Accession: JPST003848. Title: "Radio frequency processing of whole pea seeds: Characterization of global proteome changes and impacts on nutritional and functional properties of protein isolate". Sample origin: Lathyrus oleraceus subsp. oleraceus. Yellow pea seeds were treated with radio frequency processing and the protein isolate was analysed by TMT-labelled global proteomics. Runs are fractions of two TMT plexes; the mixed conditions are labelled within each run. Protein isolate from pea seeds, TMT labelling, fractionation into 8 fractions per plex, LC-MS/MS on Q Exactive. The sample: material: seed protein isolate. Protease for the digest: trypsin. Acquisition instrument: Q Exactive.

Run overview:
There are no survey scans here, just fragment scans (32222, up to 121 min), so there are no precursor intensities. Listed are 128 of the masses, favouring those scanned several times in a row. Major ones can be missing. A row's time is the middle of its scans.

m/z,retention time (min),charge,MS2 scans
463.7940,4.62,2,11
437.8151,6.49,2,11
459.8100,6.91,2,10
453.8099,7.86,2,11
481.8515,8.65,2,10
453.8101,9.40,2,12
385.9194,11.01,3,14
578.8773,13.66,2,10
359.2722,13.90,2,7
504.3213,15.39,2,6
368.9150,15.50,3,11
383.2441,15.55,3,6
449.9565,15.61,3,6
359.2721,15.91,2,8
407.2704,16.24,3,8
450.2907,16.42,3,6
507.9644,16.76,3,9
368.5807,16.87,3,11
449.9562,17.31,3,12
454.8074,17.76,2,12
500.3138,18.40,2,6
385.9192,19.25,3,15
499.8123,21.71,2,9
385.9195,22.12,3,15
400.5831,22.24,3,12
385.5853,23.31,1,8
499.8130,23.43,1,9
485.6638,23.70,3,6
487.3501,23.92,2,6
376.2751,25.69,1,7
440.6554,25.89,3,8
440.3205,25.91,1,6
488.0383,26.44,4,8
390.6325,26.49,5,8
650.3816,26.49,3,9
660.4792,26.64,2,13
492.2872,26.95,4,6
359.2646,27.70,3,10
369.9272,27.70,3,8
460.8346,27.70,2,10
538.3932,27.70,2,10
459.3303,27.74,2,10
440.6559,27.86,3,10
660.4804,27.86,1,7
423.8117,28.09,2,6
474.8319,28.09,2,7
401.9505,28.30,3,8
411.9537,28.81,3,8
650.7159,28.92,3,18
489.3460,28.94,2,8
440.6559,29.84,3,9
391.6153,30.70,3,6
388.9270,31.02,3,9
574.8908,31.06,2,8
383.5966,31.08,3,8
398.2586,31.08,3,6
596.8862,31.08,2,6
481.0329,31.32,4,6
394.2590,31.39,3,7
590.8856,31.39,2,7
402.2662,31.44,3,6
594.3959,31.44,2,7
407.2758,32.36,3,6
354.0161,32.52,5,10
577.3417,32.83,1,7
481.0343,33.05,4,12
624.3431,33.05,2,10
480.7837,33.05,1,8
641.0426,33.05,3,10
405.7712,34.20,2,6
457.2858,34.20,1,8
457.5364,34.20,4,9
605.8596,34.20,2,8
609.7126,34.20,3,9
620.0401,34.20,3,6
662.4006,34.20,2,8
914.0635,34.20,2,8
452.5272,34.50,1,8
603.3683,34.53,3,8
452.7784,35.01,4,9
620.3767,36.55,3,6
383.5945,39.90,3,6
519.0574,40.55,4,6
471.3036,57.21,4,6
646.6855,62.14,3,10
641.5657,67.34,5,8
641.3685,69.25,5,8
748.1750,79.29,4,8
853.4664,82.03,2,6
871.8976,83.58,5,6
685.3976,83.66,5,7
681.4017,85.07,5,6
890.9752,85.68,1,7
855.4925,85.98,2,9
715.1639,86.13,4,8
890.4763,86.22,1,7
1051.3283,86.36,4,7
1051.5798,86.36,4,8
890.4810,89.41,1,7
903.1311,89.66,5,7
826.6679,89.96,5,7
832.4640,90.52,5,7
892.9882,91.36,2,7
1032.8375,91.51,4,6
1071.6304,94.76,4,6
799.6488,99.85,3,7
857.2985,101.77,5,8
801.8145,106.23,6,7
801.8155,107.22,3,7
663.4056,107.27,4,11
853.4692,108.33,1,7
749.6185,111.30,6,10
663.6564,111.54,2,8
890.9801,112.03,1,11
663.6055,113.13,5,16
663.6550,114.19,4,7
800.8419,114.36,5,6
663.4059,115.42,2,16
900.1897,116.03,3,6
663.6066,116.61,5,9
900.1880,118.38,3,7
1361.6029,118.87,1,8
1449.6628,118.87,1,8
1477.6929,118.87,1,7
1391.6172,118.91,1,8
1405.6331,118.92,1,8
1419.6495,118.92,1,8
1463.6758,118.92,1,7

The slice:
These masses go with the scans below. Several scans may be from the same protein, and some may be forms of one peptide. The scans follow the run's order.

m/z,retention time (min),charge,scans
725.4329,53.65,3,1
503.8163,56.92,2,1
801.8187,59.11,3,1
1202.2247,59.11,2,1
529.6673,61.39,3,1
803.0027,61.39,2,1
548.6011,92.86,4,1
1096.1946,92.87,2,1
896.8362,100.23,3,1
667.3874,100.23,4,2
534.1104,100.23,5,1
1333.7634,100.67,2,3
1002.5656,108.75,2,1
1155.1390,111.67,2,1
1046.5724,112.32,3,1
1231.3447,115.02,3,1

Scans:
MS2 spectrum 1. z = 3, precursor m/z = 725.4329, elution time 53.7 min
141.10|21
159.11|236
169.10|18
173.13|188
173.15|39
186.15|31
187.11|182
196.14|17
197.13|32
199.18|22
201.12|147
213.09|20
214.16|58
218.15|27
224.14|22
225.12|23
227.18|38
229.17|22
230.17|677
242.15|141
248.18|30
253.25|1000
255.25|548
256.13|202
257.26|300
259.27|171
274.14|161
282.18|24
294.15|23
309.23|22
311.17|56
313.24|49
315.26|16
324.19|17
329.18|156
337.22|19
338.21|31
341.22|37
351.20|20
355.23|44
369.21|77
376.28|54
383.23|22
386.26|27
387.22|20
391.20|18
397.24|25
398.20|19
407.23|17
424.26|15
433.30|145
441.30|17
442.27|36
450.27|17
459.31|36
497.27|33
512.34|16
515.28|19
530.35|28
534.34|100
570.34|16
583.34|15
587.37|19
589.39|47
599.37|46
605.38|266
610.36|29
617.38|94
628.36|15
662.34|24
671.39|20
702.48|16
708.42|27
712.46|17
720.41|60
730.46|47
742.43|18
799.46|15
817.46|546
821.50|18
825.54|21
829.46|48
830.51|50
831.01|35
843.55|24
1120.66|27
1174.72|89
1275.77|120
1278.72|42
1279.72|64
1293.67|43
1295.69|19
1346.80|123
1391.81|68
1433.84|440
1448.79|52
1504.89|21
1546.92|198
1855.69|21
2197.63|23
Suggested sequence: SVSLQLISATK[+229.1629]PDATGK[+229.1629] [0.99]
Ions assigned: tag ion = 230.17 | y6 = 817.46 | y10 = 1433.84 | y4 = 605.38 | a2 = 159.11 | b3-H2O = 256.13 | y11 = 1546.92 | b2 = 187.11 | b3 = 274.14 | internal SLQ = 329.18 | y2 = 433.30 | y9 = 1346.80 | y8 = 1275.77 | y3 = 534.34 | internal SATK[+229.1629] = 617.38 | y7 = 1174.72 | b4-H2O = 369.21 | y5 = 720.41 | internal SLQ-H2O = 311.17 | y1 = 376.28 | y12++ = 830.51 | internal LQL = 355.23 | internal SLQL = 442.27 | b5-H2O = 497.27 | b6-H2O = 610.36 | internal ATK[+229.1629] = 530.35 | y10-H2O++ = 708.42 | b4 = 387.22 | internal TK[+229.1629]PD = 671.39 | y4-H2O = 587.37 | b5 = 515.28 | b2-H2O = 169.10 | y12-H2O++ = 821.50 | internal K[+229.1629]PD = 570.34 | internal ATK[+229.1629]-H2O = 512.34 | b6 = 628.36 | y6-H2O = 799.46

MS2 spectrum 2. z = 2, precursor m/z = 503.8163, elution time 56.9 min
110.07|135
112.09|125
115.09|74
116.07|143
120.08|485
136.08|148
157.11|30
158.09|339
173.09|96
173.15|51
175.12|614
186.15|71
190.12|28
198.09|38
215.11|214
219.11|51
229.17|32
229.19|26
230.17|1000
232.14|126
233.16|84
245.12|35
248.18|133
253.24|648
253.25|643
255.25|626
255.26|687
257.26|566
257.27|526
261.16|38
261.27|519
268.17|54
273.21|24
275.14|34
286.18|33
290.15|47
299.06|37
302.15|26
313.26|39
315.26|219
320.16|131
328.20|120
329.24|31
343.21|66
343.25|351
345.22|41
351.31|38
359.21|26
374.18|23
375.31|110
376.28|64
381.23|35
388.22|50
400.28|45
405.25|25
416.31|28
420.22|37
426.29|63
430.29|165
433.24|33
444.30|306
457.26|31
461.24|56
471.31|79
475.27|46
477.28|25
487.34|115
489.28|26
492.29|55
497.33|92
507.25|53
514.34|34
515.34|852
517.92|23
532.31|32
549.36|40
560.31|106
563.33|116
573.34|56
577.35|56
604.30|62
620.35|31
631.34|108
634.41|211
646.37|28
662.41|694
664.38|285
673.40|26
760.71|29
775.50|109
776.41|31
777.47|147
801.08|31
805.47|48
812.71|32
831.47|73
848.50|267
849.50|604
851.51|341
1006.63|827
Suggested sequence: [+229.1629]-LTAFLGR [0.99]
Ions assigned: tag ion = 230.17 | b3 = 515.34 | parent = 1006.63 | b4 = 662.41 | y1 = 175.12 | immonium F = 120.08 | b1 = 343.25 | y1-NH3 = 158.09 | b2 = 444.30 | y6 = 664.38 | a1 = 315.26 | y2-NH3 = 215.11 | a4 = 634.41 | internal TAF = 320.16 | y2 = 232.14 | immonium R-NH3 = 112.09 | y3-NH3 = 328.20 | y5 = 563.33 | a3 = 487.34 | b5 = 775.50 | b3-H2O = 497.33 | b2-H2O = 426.29 | y4 = 492.29 | y4-NH3 = 475.27 | y3 = 345.22 | internal TAFL = 433.24 | y1-H2O = 157.11 | a2 = 416.31 | y6-H2O = 646.37 | internal TAF-H2O = 302.15

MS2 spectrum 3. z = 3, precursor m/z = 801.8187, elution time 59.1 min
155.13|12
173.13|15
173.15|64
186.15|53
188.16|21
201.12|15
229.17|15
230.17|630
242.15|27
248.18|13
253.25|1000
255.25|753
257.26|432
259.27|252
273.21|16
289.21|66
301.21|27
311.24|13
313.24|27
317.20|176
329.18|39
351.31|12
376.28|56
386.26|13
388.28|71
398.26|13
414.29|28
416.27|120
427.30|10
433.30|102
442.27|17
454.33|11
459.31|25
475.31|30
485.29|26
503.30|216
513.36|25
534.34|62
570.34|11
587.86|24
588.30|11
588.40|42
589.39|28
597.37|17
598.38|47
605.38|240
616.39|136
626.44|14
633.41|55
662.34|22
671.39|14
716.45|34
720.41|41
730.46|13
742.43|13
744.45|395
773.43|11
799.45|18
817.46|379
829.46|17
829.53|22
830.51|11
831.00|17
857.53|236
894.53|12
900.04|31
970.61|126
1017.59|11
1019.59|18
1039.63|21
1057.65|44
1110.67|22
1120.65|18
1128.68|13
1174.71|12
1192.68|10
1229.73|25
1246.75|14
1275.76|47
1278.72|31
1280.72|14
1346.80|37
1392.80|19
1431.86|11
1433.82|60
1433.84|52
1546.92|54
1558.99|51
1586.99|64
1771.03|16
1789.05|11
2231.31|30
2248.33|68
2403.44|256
Compared with scan 1, the neutral mass is about 229.16 Da heavier. The peaks in common include scan 1's y5, y6, y7, y8, y9, y10, y11 and y12++. Moved by the same mass: that scan's b2 to 416.27, b3 to 503.30, b4 to 616.39, b5 to 744.45, b6 to 857.53.
Suggested sequence: [+229.1629]-SVSLQLISATK[+229.1629]PDATGK[+229.1629] [0.99]
Ions assigned: tag ion = 230.17 | b5 = 744.45 | y6 = 817.46 | parent = 2403.44 | y4 = 605.38 | b6 = 857.53 | b3 = 503.30 | b1 = 317.20 | b4 = 616.39 | b7 = 970.61 | b2 = 416.27 | y2 = 433.30 | a2 = 388.28 | a1 = 289.21 | b11 = 1586.99 | y3 = 534.34 | y1 = 376.28 | y11 = 1546.92 | y10 = 1433.84 | a11 = 1558.99 | y8 = 1275.76 | b4-H2O = 598.38 | b8 = 1057.65 | a4 = 588.40 | y5 = 720.41 | internal SLQ = 329.18 | y9 = 1346.80 | a5 = 716.45 | b13++ = 900.04 | a3 = 475.31 | internal LQ = 242.15 | b3-H2O = 485.29 | b10 = 1229.73 | internal TK[+229.1629] = 459.31 | y7++ = 587.86 | b9-H2O = 1110.67 | a6 = 829.53 | b8-H2O = 1039.63 | y6-H2O = 799.45 | internal SLQL = 442.27 | y13-NH3 = 1771.03 | internal SL-CO = 173.13 | internal SL = 201.12 | internal TK[+229.1629]PD = 671.39 | b2-H2O = 398.26 | b9 = 1128.68 | y7 = 1174.71 | y13++ = 894.53 | internal K[+229.1629]PD = 570.34 | y12++ = 830.51

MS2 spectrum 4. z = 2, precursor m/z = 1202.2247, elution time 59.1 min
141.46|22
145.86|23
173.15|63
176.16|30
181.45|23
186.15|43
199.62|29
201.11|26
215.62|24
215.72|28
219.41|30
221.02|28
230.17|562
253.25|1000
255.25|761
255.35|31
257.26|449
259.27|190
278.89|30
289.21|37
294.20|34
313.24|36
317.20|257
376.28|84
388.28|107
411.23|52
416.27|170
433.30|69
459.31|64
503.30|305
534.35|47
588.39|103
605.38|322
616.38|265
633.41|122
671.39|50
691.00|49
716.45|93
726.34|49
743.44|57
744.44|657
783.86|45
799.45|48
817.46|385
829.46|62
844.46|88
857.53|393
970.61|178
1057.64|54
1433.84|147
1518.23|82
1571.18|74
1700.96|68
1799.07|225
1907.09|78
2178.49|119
The same neutral mass as scan 3, at another charge and at about the same time. The peaks in common include that scan's b7, b8, y1, y2, y3, y4, y6 and y10.
Suggested sequence: [+229.1629]-SVSLQLISATK[+229.1629]PDATGK[+229.1629] [0.99]
Ions assigned: b5 = 744.44 | tag ion = 230.17 | b6 = 857.53 | y6 = 817.46 | y4 = 605.38 | b3 = 503.30 | b4 = 616.38 | b1 = 317.20 | b13 = 1799.07 | b7 = 970.61 | b2 = 416.27 | y10 = 1433.84 | a2 = 388.28 | a4 = 588.39 | a5 = 716.45 | y1 = 376.28 | y2 = 433.30 | internal TK[+229.1629] = 459.31 | b8 = 1057.64 | internal TK[+229.1629]PD = 671.39 | y6-H2O = 799.45 | y3 = 534.35 | a1 = 289.21

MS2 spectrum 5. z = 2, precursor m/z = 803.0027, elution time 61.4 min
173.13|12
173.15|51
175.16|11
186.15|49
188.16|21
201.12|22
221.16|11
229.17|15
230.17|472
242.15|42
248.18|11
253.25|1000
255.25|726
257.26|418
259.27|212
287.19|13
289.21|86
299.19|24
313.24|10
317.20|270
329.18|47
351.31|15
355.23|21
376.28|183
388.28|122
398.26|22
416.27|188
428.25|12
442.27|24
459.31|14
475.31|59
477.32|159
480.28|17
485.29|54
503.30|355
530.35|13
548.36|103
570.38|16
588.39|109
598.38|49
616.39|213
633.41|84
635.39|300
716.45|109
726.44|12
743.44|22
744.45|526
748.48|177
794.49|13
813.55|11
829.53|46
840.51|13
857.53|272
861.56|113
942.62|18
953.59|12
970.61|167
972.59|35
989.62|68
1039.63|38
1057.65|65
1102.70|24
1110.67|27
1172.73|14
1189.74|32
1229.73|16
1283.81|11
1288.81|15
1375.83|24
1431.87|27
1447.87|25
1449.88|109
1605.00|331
Against scan 3, the neutral mass is about 798.44 Da lighter. Shared peaks include scan 3's b3, b4, b5, b6, b7, b8, b10 and y1. Moved by the same mass: that scan's y8 to 477.32 (y2 here), y9 to 548.36 (y3 here), y10 to 635.39 (y4 here), y11 to 748.48 (y5 here).
Suggested sequence: [+229.1629]-SVSLQLISATK[+229.1629] [0.99]
Ions assigned: b5 = 744.45 | tag ion = 230.17 | b3 = 503.30 | parent = 1605.00 | y4 = 635.39 | b6 = 857.53 | b1 = 317.20 | b4 = 616.39 | b2 = 416.27 | y1 = 376.28 | y5 = 748.48 | b7 = 970.61 | y2 = 477.32 | a2 = 388.28 | y6 = 861.56 | a5 = 716.45 | a4 = 588.39 | y3 = 548.36 | a1 = 289.21 | y7 = 989.62 | b8 = 1057.65 | a3 = 475.31 | b3-H2O = 485.29 | b4-H2O = 598.38 | internal SLQ = 329.18 | a6 = 829.53 | internal LQ = 242.15 | b8-H2O = 1039.63 | y7-NH3 = 972.59 | y9 = 1189.74 | b9-H2O = 1110.67 | internal SLQL = 442.27 | y8 = 1102.70 | b2-H2O = 398.26 | internal SL = 201.12 | internal LQL = 355.23 | a7 = 942.62 | b10 = 1229.73 | y10 = 1288.81 | y2-H2O = 459.31 | b6-NH3 = 840.51 | parent-NH3++ = 794.49 | y3-H2O = 530.35 | b7-NH3 = 953.59 | internal SL-CO = 173.13 | b5-H2O = 726.44 | internal VSLQ = 428.25

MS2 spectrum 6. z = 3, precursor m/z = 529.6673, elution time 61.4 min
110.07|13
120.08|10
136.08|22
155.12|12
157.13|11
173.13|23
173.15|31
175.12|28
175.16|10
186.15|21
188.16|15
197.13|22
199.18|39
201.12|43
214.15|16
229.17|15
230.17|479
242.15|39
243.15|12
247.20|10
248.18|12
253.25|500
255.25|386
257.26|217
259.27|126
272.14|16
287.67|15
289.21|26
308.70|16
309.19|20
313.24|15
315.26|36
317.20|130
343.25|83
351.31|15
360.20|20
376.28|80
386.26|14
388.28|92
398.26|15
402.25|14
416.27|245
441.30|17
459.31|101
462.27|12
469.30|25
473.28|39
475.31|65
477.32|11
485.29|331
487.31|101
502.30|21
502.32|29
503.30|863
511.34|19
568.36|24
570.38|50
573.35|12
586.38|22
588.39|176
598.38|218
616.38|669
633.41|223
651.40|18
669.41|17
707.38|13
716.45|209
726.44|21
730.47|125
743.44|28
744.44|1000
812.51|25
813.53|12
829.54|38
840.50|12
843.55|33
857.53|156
Against scan 5, the neutral mass is about 18.01 Da lighter. Recurring here: scan 5's b1, b2, b3, b5, b6 and y1. Moved by the same mass: scan 5's y2 to 459.31, y5 to 730.47, y6 to 843.55.
Suggested sequence: [+229.1629]-SVSLQLISAT[-18.0106]K[+229.1629] [0.75]; [+229.1629]-SVSLQLIS[-18.0106]ATK[+229.1629] [0.15]
The fragments leave the site open.
Ions assigned (first sequence): b5 = 744.44 | b3 = 503.30 | tag ion = 230.17 | b3-H2O = 485.29 | b2 = 416.27 | b4-H2O = 598.38 | a5 = 716.45 | b6 = 857.53 | b1 = 317.20 | y5 = 730.47 | y2 = 459.31 | a2 = 388.28 | y1 = 376.28 | a3 = 475.31 | internal SL = 201.12 | internal LQ = 242.15 | a6 = 829.54 | y6 = 843.55 | a1 = 289.21 | internal SL-CO = 173.13 | b5-H2O = 726.44 | y4++ = 309.19 | y2-H2O = 441.30 | internal LQ-CO = 214.15 | b2-H2O = 398.26 | b6-NH3 = 840.50

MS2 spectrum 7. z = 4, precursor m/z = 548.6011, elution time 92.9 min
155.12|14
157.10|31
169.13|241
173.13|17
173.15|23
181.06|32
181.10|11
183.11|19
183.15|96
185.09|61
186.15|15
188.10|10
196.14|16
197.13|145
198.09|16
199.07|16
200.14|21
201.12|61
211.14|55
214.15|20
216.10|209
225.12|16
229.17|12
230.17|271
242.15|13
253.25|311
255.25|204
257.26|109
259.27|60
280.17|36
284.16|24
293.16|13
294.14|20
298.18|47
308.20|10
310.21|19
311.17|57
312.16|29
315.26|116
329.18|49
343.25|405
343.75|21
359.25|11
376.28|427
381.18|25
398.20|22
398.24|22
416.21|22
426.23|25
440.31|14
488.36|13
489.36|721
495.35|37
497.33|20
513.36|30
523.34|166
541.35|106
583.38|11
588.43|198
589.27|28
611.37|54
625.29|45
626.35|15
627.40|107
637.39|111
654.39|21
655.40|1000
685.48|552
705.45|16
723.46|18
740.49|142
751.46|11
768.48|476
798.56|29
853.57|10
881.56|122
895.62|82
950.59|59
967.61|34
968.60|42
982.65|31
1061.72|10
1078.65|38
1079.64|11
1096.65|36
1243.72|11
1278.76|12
Suggested sequence: [+229.1629]-LPTNILSQISPLPVLK[+229.1629] [0.99]
Ions assigned: b4 = 655.40 | y2 = 489.36 | y4 = 685.48 | b5 = 768.48 | y1 = 376.28 | b1 = 343.25 | tag ion = 230.17 | internal PV-CO = 169.13 | internal TN = 216.10 | y3 = 588.43 | b3-H2O = 523.34 | internal PV = 197.13 | a5 = 740.49 | b6 = 881.56 | a1 = 315.26 | b4-H2O = 637.39 | a4 = 627.40 | b3 = 541.35 | internal PL-CO = 183.15 | y6 = 895.62 | internal SP = 185.09 | internal LS = 201.12 | b7-H2O = 950.59 | internal TNI-H2O = 311.17 | internal PL = 211.14 | internal TNI = 329.18 | internal ISP = 298.18 | b7 = 968.60 | b8-H2O = 1078.65 | b8 = 1096.65 | internal ISP-H2O = 280.17 | y7 = 982.65 | internal SP-CO = 157.10 | a3 = 513.36 | y5 = 798.56 | internal PTNI = 426.23 | internal SQIS = 416.21 | internal QI-CO = 214.15 | internal LS-H2O = 183.11 | internal LPV = 310.21 | internal LS-CO = 173.13 | internal TN-H2O = 198.09 | internal PTNILS = 626.35 | b2 = 440.31 | internal QI = 242.15 | b10-H2O = 1278.76 | b5-NH3 = 751.46 | b8-NH3 = 1079.64 | y1-NH3 = 359.25 | internal TN-CO = 188.10 | a6 = 853.57 | internal PLP = 308.20

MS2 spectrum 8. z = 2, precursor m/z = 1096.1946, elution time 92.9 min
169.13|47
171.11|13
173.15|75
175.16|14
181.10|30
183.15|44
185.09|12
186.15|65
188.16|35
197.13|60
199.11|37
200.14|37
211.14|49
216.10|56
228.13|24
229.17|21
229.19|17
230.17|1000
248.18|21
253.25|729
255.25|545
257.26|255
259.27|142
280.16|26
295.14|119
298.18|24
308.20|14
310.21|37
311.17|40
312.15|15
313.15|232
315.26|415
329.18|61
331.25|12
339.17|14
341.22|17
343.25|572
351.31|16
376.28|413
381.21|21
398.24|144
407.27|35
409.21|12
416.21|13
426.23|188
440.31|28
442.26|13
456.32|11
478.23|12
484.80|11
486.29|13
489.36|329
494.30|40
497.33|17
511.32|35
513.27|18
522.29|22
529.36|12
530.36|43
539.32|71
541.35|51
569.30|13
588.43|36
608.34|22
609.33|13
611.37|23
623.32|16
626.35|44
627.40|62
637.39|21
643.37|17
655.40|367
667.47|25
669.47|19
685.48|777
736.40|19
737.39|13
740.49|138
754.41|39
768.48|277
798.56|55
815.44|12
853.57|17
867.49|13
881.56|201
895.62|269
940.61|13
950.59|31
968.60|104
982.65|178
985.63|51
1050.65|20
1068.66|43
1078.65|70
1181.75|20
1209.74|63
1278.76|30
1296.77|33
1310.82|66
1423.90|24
Same neutral mass as scan 7, at another charge and at about the same time. The peaks in common include scan 7's b7, y1, y2, y3, y4, y5, y6 and y7.
Suggested sequence: [+229.1629]-LPTNILSQISPLPVLK[+229.1629] [0.99]
Ions assigned: tag ion = 230.17 | y4 = 685.48 | b1 = 343.25 | a1 = 315.26 | y1 = 376.28 | b4 = 655.40 | y2 = 489.36 | b5 = 768.48 | y6 = 895.62 | internal PTN = 313.15 | b6 = 881.56 | internal PTNI = 426.23 | y7 = 982.65 | a5 = 740.49 | internal PTN-H2O = 295.14 | b7 = 968.60 | internal PTNIL = 539.32 | b8-H2O = 1078.65 | y10 = 1310.82 | b9 = 1209.74 | a4 = 627.40 | internal TNI = 329.18 | internal PV = 197.13 | internal TN = 216.10 | y5 = 798.56 | b3 = 541.35 | internal PL = 211.14 | internal PV-CO = 169.13 | internal PL-CO = 183.15 | internal PTNILS = 626.35 | internal TNI-H2O = 311.17 | internal NI-CO = 200.14 | internal PT = 199.11 | internal LPV = 310.21 | y3 = 588.43 | internal PLPV = 407.27 | b10 = 1296.77 | b7-H2O = 950.59 | internal PT-H2O = 181.10 | b10-H2O = 1278.76 | b2 = 440.31 | internal ISP-H2O = 280.16 | y4-H2O = 667.47 | y11 = 1423.90 | internal ISP = 298.18 | internal NI = 228.13 | b4-H2O = 637.39 | a6 = 853.57 | internal NIL = 341.22 | internal PLP = 308.20 | internal TNIL = 442.26 | a7 = 940.61 | internal PT-CO = 171.11 | internal SQIS = 416.21 | internal SP = 185.09

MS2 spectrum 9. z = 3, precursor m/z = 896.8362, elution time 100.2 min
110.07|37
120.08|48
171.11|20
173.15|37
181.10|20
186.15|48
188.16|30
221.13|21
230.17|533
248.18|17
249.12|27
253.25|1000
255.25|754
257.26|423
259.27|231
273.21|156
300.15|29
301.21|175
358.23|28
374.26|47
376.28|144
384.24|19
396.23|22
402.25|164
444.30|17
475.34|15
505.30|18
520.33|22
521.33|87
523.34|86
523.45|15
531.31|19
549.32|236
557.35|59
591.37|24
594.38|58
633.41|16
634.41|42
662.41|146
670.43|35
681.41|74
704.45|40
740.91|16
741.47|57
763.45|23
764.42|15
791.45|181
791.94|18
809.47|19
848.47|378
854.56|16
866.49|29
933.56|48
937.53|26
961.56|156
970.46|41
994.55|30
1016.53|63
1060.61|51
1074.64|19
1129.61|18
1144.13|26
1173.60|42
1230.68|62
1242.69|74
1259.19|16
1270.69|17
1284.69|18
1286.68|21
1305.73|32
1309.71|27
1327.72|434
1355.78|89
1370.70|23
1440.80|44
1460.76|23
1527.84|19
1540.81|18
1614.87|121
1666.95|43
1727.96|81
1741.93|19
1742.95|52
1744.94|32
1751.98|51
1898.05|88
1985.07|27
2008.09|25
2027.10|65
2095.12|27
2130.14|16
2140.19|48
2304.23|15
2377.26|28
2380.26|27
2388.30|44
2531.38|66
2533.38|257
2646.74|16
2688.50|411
Suggested sequence: no confident match

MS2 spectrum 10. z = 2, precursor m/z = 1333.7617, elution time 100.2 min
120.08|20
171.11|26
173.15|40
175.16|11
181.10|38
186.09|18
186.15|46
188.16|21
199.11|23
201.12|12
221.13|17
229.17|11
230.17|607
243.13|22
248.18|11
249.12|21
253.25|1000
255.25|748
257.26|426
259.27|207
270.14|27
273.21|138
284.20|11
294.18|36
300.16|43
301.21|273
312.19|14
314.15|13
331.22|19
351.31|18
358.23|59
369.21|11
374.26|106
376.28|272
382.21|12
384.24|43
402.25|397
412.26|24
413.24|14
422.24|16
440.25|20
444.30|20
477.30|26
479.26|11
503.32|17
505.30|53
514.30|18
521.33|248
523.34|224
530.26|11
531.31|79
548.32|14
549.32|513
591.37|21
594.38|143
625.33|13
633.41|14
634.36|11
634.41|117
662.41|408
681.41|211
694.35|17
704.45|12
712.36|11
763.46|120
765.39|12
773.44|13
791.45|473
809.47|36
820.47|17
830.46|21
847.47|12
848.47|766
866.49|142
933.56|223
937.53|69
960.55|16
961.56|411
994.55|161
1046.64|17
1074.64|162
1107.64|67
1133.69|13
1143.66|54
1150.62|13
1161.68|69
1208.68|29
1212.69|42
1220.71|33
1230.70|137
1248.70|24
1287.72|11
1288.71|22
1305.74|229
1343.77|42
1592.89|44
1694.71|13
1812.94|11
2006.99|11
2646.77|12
Suggested sequence: [+229.1629]-ATFLEGIISSLPTLGAGQSAFK[+229.1629] [0.99]
Ions assigned: b6 = 848.47 | tag ion = 230.17 | b3 = 549.32 | b5 = 791.45 | b7 = 961.56 | b4 = 662.41 | b2 = 402.25 | b1 = 301.21 | y1 = 376.28 | a3 = 521.33 | y11 = 1305.74 | y2 = 523.34 | a7 = 933.56 | y4 = 681.41 | b8 = 1074.64 | y8 = 994.55 | y3 = 594.38 | y6 = 866.49 | a1 = 273.21 | b10-H2O = 1230.70 | a5 = 763.46 | a4 = 634.41 | a2 = 374.26 | b3-H2O = 531.31 | b9 = 1161.68 | y7 = 937.53 | y9 = 1107.64 | b9-H2O = 1143.66 | y14 = 1592.89 | b2-H2O = 384.24 | internal LEG = 300.16 | b11-H2O = 1343.77 | internal PT-H2O = 181.10 | internal LPT-H2O = 294.18 | y5 = 809.47 | a10 = 1220.71 | y10 = 1208.68 | internal GI = 171.11 | b10 = 1248.70 | internal PT = 199.11 | internal LE = 243.13 | y11-NH3 = 1288.71 | internal TF = 249.12 | b6-H2O = 830.46 | immonium F = 120.08 | internal PTLGA = 440.25 | internal GQ = 186.09 | internal TF-CO = 221.13 | a6 = 820.47 | a8 = 1046.64 | internal LEGI = 413.24 | internal LPT = 312.19 | b5-H2O = 773.44 | internal GAGQ = 314.15 | internal IS = 201.12 | internal PTLG = 369.21 | internal GII = 284.20 | y11-H2O = 1287.72

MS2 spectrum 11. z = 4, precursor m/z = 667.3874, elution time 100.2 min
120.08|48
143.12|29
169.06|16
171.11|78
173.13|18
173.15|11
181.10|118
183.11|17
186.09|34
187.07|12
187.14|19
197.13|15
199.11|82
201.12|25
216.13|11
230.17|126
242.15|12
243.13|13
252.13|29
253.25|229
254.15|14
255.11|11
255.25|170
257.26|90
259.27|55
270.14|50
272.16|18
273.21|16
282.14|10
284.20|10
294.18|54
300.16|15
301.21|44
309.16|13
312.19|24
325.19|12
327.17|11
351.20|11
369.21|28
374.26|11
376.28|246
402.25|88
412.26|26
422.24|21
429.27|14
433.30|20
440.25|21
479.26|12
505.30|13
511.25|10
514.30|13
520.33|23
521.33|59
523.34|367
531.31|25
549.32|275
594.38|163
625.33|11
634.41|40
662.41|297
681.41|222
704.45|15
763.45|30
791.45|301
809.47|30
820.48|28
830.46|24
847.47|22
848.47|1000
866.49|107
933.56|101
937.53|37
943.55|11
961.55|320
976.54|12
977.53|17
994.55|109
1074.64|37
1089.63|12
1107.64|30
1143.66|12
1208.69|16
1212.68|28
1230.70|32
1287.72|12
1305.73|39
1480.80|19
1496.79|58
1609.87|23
Same neutral mass as scan 10, at another charge and at about the same time. The peaks in common include scan 10's y4, y5, y6, y7, y8, y9, y10 and y11.
Suggested sequence: [+229.1629]-ATFLEGIISSLPTLGAGQSAFK[+229.1629] [0.99]
Ions assigned: b6 = 848.47 | y2 = 523.34 | b7 = 961.55 | b5 = 791.45 | b4 = 662.41 | b3 = 549.32 | y1 = 376.28 | y4 = 681.41 | y3 = 594.38 | tag ion = 230.17 | internal PT-H2O = 181.10 | y8 = 994.55 | y6 = 866.49 | a7 = 933.56 | b2 = 402.25 | internal PT = 199.11 | internal GI = 171.11 | a3 = 521.33 | internal LPT-H2O = 294.18 | immonium F = 120.08 | b1 = 301.21 | a4 = 634.41 | y11 = 1305.73 | y7 = 937.53 | b8 = 1074.64 | internal GQ = 186.09 | b10-H2O = 1230.70 | y5 = 809.47 | a5 = 763.45 | y9 = 1107.64 | internal GI-CO = 143.12 | internal PTLG = 369.21 | a6 = 820.48 | internal IS = 201.12 | b3-H2O = 531.31 | b6-H2O = 830.46 | internal LPT = 312.19 | internal PTLGA = 440.25 | internal TLG = 272.16 | internal IS-CO = 173.13 | internal IS-H2O = 183.11 | y8-NH3 = 977.53 | a1 = 273.21 | y10 = 1208.69 | internal EG-H2O = 169.06 | internal LEG = 300.16 | internal TLG-H2O = 254.15 | internal LE = 243.13 | internal EG = 187.07 | y8-H2O = 976.54 | y11-H2O = 1287.72 | b9-H2O = 1143.66 | y9-H2O = 1089.63 | internal LGA = 242.15 | a2 = 374.26 | b7-H2O = 943.55 | internal LEG-H2O = 282.14 | internal GII = 284.20

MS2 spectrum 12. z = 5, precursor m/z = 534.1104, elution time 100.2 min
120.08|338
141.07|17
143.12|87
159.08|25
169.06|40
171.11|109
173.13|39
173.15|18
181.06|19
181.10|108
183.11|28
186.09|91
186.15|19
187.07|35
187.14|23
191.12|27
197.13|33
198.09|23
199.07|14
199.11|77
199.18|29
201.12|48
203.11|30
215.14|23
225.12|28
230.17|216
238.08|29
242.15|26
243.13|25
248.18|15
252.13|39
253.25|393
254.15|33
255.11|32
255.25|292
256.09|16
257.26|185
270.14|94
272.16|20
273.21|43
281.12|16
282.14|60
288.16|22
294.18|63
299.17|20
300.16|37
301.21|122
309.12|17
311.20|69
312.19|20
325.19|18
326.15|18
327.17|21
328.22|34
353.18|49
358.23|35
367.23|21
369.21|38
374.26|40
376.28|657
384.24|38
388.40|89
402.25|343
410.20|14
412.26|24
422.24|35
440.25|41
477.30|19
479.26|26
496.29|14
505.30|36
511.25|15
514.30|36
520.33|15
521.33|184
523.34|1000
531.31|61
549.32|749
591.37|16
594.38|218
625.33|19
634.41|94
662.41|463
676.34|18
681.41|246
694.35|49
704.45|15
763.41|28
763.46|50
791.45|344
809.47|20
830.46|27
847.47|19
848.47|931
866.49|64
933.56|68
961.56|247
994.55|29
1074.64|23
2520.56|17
The same neutral mass as scan 11, in a different charge state and at about the same time. Shared peaks include that scan's b8, y1, y2, y3, y4, y5, y6 and y8.
Suggested sequence: [+229.1629]-ATFLEGIISSLPTLGAGQSAFK[+229.1629] [0.99]
Ions assigned: y2 = 523.34 | b6 = 848.47 | b3 = 549.32 | y1 = 376.28 | b4 = 662.41 | b5 = 791.45 | b2 = 402.25 | immonium F = 120.08 | b7 = 961.56 | y4 = 681.41 | y3 = 594.38 | tag ion = 230.17 | a3 = 521.33 | b1 = 301.21 | internal GI = 171.11 | internal PT-H2O = 181.10 | a4 = 634.41 | internal ISS-H2O = 270.14 | internal GQ = 186.09 | internal GI-CO = 143.12 | internal PT = 199.11 | a7 = 933.56 | y6 = 866.49 | internal LPT-H2O = 294.18 | b3-H2O = 531.31 | internal LEG-H2O = 282.14 | a5 = 763.46 | internal IS = 201.12 | a1 = 273.21 | internal PTLGA = 440.25 | internal EG-H2O = 169.06 | a2 = 374.26 | internal IS-CO = 173.13 | internal PTLG = 369.21 | b2-H2O = 384.24 | internal LEG = 300.16 | internal EG = 187.07 | internal TLG-H2O = 254.15 | internal TL-H2O = 197.13 | y8 = 994.55 | internal IS-H2O = 183.11 | internal LE-H2O = 225.12 | b6-H2O = 830.46 | internal LGA = 242.15 | internal SA = 159.08 | internal LE = 243.13 | b8 = 1074.64 | internal TL-CO = 187.14 | internal TL = 215.14 | internal ISS = 288.16 | internal LPT = 312.19 | y5 = 809.47 | internal TLG = 272.16 | internal LGAG = 299.17 | internal SA-H2O = 141.07

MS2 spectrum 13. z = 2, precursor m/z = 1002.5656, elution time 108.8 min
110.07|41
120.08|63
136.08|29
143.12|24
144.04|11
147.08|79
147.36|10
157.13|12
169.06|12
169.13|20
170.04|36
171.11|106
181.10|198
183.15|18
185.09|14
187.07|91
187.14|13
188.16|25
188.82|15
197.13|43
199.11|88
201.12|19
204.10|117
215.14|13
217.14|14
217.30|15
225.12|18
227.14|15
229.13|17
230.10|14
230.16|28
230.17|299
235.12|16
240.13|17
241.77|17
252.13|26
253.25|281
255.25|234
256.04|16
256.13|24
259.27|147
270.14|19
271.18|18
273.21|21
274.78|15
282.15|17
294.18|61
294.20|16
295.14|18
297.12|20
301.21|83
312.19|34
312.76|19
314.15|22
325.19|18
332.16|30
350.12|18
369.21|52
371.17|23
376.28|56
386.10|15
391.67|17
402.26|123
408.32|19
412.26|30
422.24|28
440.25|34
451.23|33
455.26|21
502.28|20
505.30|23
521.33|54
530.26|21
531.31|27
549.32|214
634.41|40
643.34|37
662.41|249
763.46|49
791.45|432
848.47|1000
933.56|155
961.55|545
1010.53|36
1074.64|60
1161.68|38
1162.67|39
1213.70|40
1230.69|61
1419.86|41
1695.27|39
Relative to scan 10, this peptide measures about 662.39 Da lighter. Recurring here: that scan's b2, b3, b4, b5, b6, b7, b8 and b9. Shifted by that mass: that scan's y5 to 147.08 (y1 here), y6 to 204.10 (y2 here), y8 to 332.16 (y4 here), y11 to 643.34 (y7 here).
Suggested sequence: [+229.1629]-ATFLEGIISSLPTLGAGQ [0.99]
Ions assigned: b6 = 848.47 | b7 = 961.55 | b5 = 791.45 | tag ion = 230.17 | b4 = 662.41 | b3 = 549.32 | internal PT-H2O = 181.10 | a7 = 933.56 | b2 = 402.26 | y2 = 204.10 | internal GI = 171.11 | y2-NH3 = 187.07 | internal PT = 199.11 | b1 = 301.21 | y1 = 147.08 | immonium F = 120.08 | internal LPT-H2O = 294.18 | b10-H2O = 1230.69 | b8 = 1074.64 | a3 = 521.33 | internal PTLG = 369.21 | a5 = 763.46 | internal TL-H2O = 197.13 | a4 = 634.41 | b9 = 1161.68 | y7 = 643.34 | internal PTLGA = 440.25 | internal LPT = 312.19 | y4 = 332.16 | b3-H2O = 531.31 | internal GI-CO = 143.12 | y4-H2O = 314.15 | a1 = 273.21 | internal IS = 201.12 | internal TL-CO = 187.14 | internal TL = 215.14

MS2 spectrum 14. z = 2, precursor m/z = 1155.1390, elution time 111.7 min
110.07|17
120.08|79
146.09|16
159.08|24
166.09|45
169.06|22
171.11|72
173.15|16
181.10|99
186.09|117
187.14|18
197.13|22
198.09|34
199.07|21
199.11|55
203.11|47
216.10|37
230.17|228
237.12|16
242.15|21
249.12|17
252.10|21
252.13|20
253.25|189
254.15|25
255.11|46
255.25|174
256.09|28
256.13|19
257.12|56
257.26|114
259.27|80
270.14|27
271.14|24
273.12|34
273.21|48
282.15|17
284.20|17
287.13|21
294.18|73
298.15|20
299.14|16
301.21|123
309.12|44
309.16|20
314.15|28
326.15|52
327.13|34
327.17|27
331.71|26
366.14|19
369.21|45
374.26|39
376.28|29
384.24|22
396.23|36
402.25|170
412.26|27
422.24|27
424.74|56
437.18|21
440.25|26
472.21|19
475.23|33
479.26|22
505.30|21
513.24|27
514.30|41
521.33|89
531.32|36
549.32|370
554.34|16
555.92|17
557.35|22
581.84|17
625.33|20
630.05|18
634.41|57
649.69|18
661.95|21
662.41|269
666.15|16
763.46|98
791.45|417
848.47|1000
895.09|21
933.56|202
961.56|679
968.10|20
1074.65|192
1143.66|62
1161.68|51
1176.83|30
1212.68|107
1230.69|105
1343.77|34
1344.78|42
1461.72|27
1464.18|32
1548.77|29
Relative to scan 13, this peptide measures about 305.15 Da heavier. The peaks in common include scan 13's b2, b3, b4, b5, b6, b7, b8 and b9.
Suggested sequence: [+229.1629]-ATFLEGIISSLPTLGAGQSAF [0.99]
Ions assigned: b6 = 848.47 | b7 = 961.56 | b5 = 791.45 | b3 = 549.32 | b4 = 662.41 | tag ion = 230.17 | a7 = 933.56 | b8 = 1074.65 | b2 = 402.25 | b1 = 301.21 | internal GQ = 186.09 | b10-H2O = 1230.69 | internal PT-H2O = 181.10 | a5 = 763.46 | a3 = 521.33 | immonium F = 120.08 | internal GI = 171.11 | b9-H2O = 1143.66 | a4 = 634.41 | internal AGQ = 257.12 | internal PT = 199.11 | b9 = 1161.68 | a1 = 273.21 | internal GQS-H2O = 255.11 | internal PTLG = 369.21 | y1 = 166.09 | b11-H2O 13C = 1344.78 | a2 = 374.26 | internal QS = 216.10 | b3-H2O = 531.32 | internal QS-H2O = 198.09 | internal GQS = 273.12 | b11-H2O = 1343.77 | internal GAGQ = 314.15 | internal PTLGA = 440.25 | internal SA = 159.08 | b2-H2O = 384.24 | internal LGA = 242.15 | internal QSA = 287.13 | internal GII = 284.20 | internal TF = 249.12 | y2 = 237.12

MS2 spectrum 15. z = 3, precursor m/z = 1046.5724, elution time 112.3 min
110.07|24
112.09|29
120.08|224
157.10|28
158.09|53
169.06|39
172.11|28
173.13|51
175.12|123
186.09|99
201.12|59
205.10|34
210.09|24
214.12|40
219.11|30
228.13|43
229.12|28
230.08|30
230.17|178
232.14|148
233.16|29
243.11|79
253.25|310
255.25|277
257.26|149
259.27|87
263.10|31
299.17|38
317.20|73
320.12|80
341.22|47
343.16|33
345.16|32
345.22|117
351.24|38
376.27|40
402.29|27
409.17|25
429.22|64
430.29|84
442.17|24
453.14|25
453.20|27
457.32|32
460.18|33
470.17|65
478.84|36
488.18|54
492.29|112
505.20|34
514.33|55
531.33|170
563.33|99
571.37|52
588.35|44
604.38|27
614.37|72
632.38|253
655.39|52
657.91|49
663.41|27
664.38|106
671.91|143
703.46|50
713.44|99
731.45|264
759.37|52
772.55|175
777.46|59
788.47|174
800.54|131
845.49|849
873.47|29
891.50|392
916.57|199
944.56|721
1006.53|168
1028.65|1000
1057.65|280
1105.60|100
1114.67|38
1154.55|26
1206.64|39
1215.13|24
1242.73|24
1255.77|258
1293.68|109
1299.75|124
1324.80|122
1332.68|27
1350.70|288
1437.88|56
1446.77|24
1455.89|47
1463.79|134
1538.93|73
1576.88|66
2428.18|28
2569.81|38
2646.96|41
Against scan 2, the neutral mass is about 2131.08 Da heavier. Recurring here: that scan's y1, y2, y3, y4, y5 and y6.
Suggested sequence: [+229.1629]-SLTTVGGVIGQGFDILGSTVDNLTAFLGR [0.99]
Ions assigned: b7 = 845.49 | b8 = 944.56 | y8 = 891.50 | y13 = 1350.70 | b9 = 1057.65 | b5 = 731.45 | b4 = 632.38 | immonium F = 120.08 | a8 = 916.57 | tag ion = 230.17 | b6 = 788.47 | b3 = 531.33 | y9 = 1006.53 | y2 = 232.14 | y14 = 1463.79 | b12 = 1299.75 | y1 = 175.12 | y3 = 345.22 | y4 = 492.29 | y12 = 1293.68 | y6 = 664.38 | y10 = 1105.60 | y5 = 563.33 | internal GQ = 186.09 | b5-H2O = 713.44 | b2 = 430.29 | internal GFD = 320.12 | internal GQG = 243.11 | b1 = 317.20 | b4-H2O = 614.37 | y15 = 1576.88 | y7 = 777.46 | internal TV = 201.12 | y1-NH3 = 158.09 | internal TV-CO = 173.13 | a5 = 703.46 | internal NL = 228.13 | internal VGG = 214.12 | y11 = 1206.64 | b10 = 1114.67 | internal IGQ = 299.17 | internal GF = 205.10 | internal DNL = 343.16 | internal FD = 263.10 | internal AF = 219.11 | internal DN = 230.08 | immonium R-NH3 = 112.09 | internal DI = 229.12 | a4 = 604.38 | y13-H2O = 1332.68 | a2 = 402.29 | y14-NH3 = 1446.77 | b11 = 1242.73

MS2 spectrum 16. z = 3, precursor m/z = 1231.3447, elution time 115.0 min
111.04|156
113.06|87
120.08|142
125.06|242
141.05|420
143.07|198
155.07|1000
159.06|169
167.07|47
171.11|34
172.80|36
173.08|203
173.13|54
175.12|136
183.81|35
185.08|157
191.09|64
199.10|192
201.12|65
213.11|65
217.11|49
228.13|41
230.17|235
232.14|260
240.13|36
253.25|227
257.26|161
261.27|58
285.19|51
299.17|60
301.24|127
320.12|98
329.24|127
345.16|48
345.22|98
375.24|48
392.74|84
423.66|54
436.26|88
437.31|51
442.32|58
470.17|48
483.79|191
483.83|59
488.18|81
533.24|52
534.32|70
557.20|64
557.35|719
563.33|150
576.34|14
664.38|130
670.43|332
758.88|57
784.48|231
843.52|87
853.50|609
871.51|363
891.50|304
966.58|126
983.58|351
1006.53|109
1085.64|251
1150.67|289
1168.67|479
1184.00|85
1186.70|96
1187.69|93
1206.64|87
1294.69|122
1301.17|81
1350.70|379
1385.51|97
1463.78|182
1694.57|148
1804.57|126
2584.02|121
Compared with scan 15, the neutral mass is about 554.32 Da heavier. Recurring here: scan 15's y3, y5, y6, y8, y9, y11, y13 and y14. Moved by the same mass: scan 15's b1 to 871.51 (b6 here), b3 to 1085.64 (b8 here), b4 to 1186.70 (b9 here).
Suggested sequence: [+229.1629]-VLDINSLTTVGGVIGQGFDILGSTVDNLTAFLGR [0.99]
Ions assigned: b3 = 557.35 | b6-H2O = 853.50 | b9-H2O = 1168.67 | y13 = 1350.70 | b6 = 871.51 | b4 = 670.43 | y8 = 891.50 | y2 = 232.14 | b8 = 1085.64 | tag ion = 230.17 | b5 = 784.48 | y14 = 1463.78 | y5 = 563.33 | immonium F = 120.08 | y1 = 175.12 | y6 = 664.38 | b1 = 329.24 | a1 = 301.24 | b7-H2O = 966.58 | y9 = 1006.53 | internal GFD = 320.12 | y3 = 345.22 | b9 = 1186.70 | a6 = 843.52 | y11 = 1206.64 | internal SL = 201.12 | internal IGQ = 299.17 | b2 = 442.32 | internal SL-CO = 173.13 | internal IN = 228.13 | internal IG = 171.11

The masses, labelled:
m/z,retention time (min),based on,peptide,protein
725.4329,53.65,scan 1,SVSLQLISATK[+229.1629]PDATGK[+229.1629],LOX1.3
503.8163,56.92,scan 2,[+229.1629]-LTAFLGR,LOX1.3 (or a close relative)
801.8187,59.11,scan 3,[+229.1629]-SVSLQLISATK[+229.1629]PDATGK[+229.1629],LOX1.3
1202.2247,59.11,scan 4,[+229.1629]-SVSLQLISATK[+229.1629]PDATGK[+229.1629],LOX1.3
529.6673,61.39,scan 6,[+229.1629]-SVSLQLISAT[-18.0106]K[+229.1629] (site uncertain),LOX1.3 (or a close relative)
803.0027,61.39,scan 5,[+229.1629]-SVSLQLISATK[+229.1629],LOX1.3 (or a close relative)
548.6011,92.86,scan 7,[+229.1629]-LPTNILSQISPLPVLK[+229.1629],LOX1.3
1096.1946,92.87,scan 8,[+229.1629]-LPTNILSQISPLPVLK[+229.1629],LOX1.3
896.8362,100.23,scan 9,unknown,-
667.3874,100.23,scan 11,[+229.1629]-ATFLEGIISSLPTLGAGQSAFK[+229.1629],LOX1.3
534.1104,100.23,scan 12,[+229.1629]-ATFLEGIISSLPTLGAGQSAFK[+229.1629],LOX1.3
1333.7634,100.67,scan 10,[+229.1629]-ATFLEGIISSLPTLGAGQSAFK[+229.1629],LOX1.3
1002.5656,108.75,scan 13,[+229.1629]-ATFLEGIISSLPTLGAGQ,LOX1.3
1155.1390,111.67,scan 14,[+229.1629]-ATFLEGIISSLPTLGAGQSAF,LOX1.3
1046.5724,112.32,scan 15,[+229.1629]-SLTTVGGVIGQGFDILGSTVDNLTAFLGR,LOX1.3
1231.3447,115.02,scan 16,[+229.1629]-VLDINSLTTVGGVIGQGFDILGSTVDNLTAFLGR,LOX1.3

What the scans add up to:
- Scans 1, 2, 3, 4, 5, 6, 7, 8, 10, 11, 12, 13, 14, 15 and 16: 9 peptides of Seed linoleate 9S-lipoxygenase-3 (LOX1.3, P09918). These scans cover residues 26-76, 82-103 and 321-336 of its 861 residues. 2 of the peptides could also come from a close relative.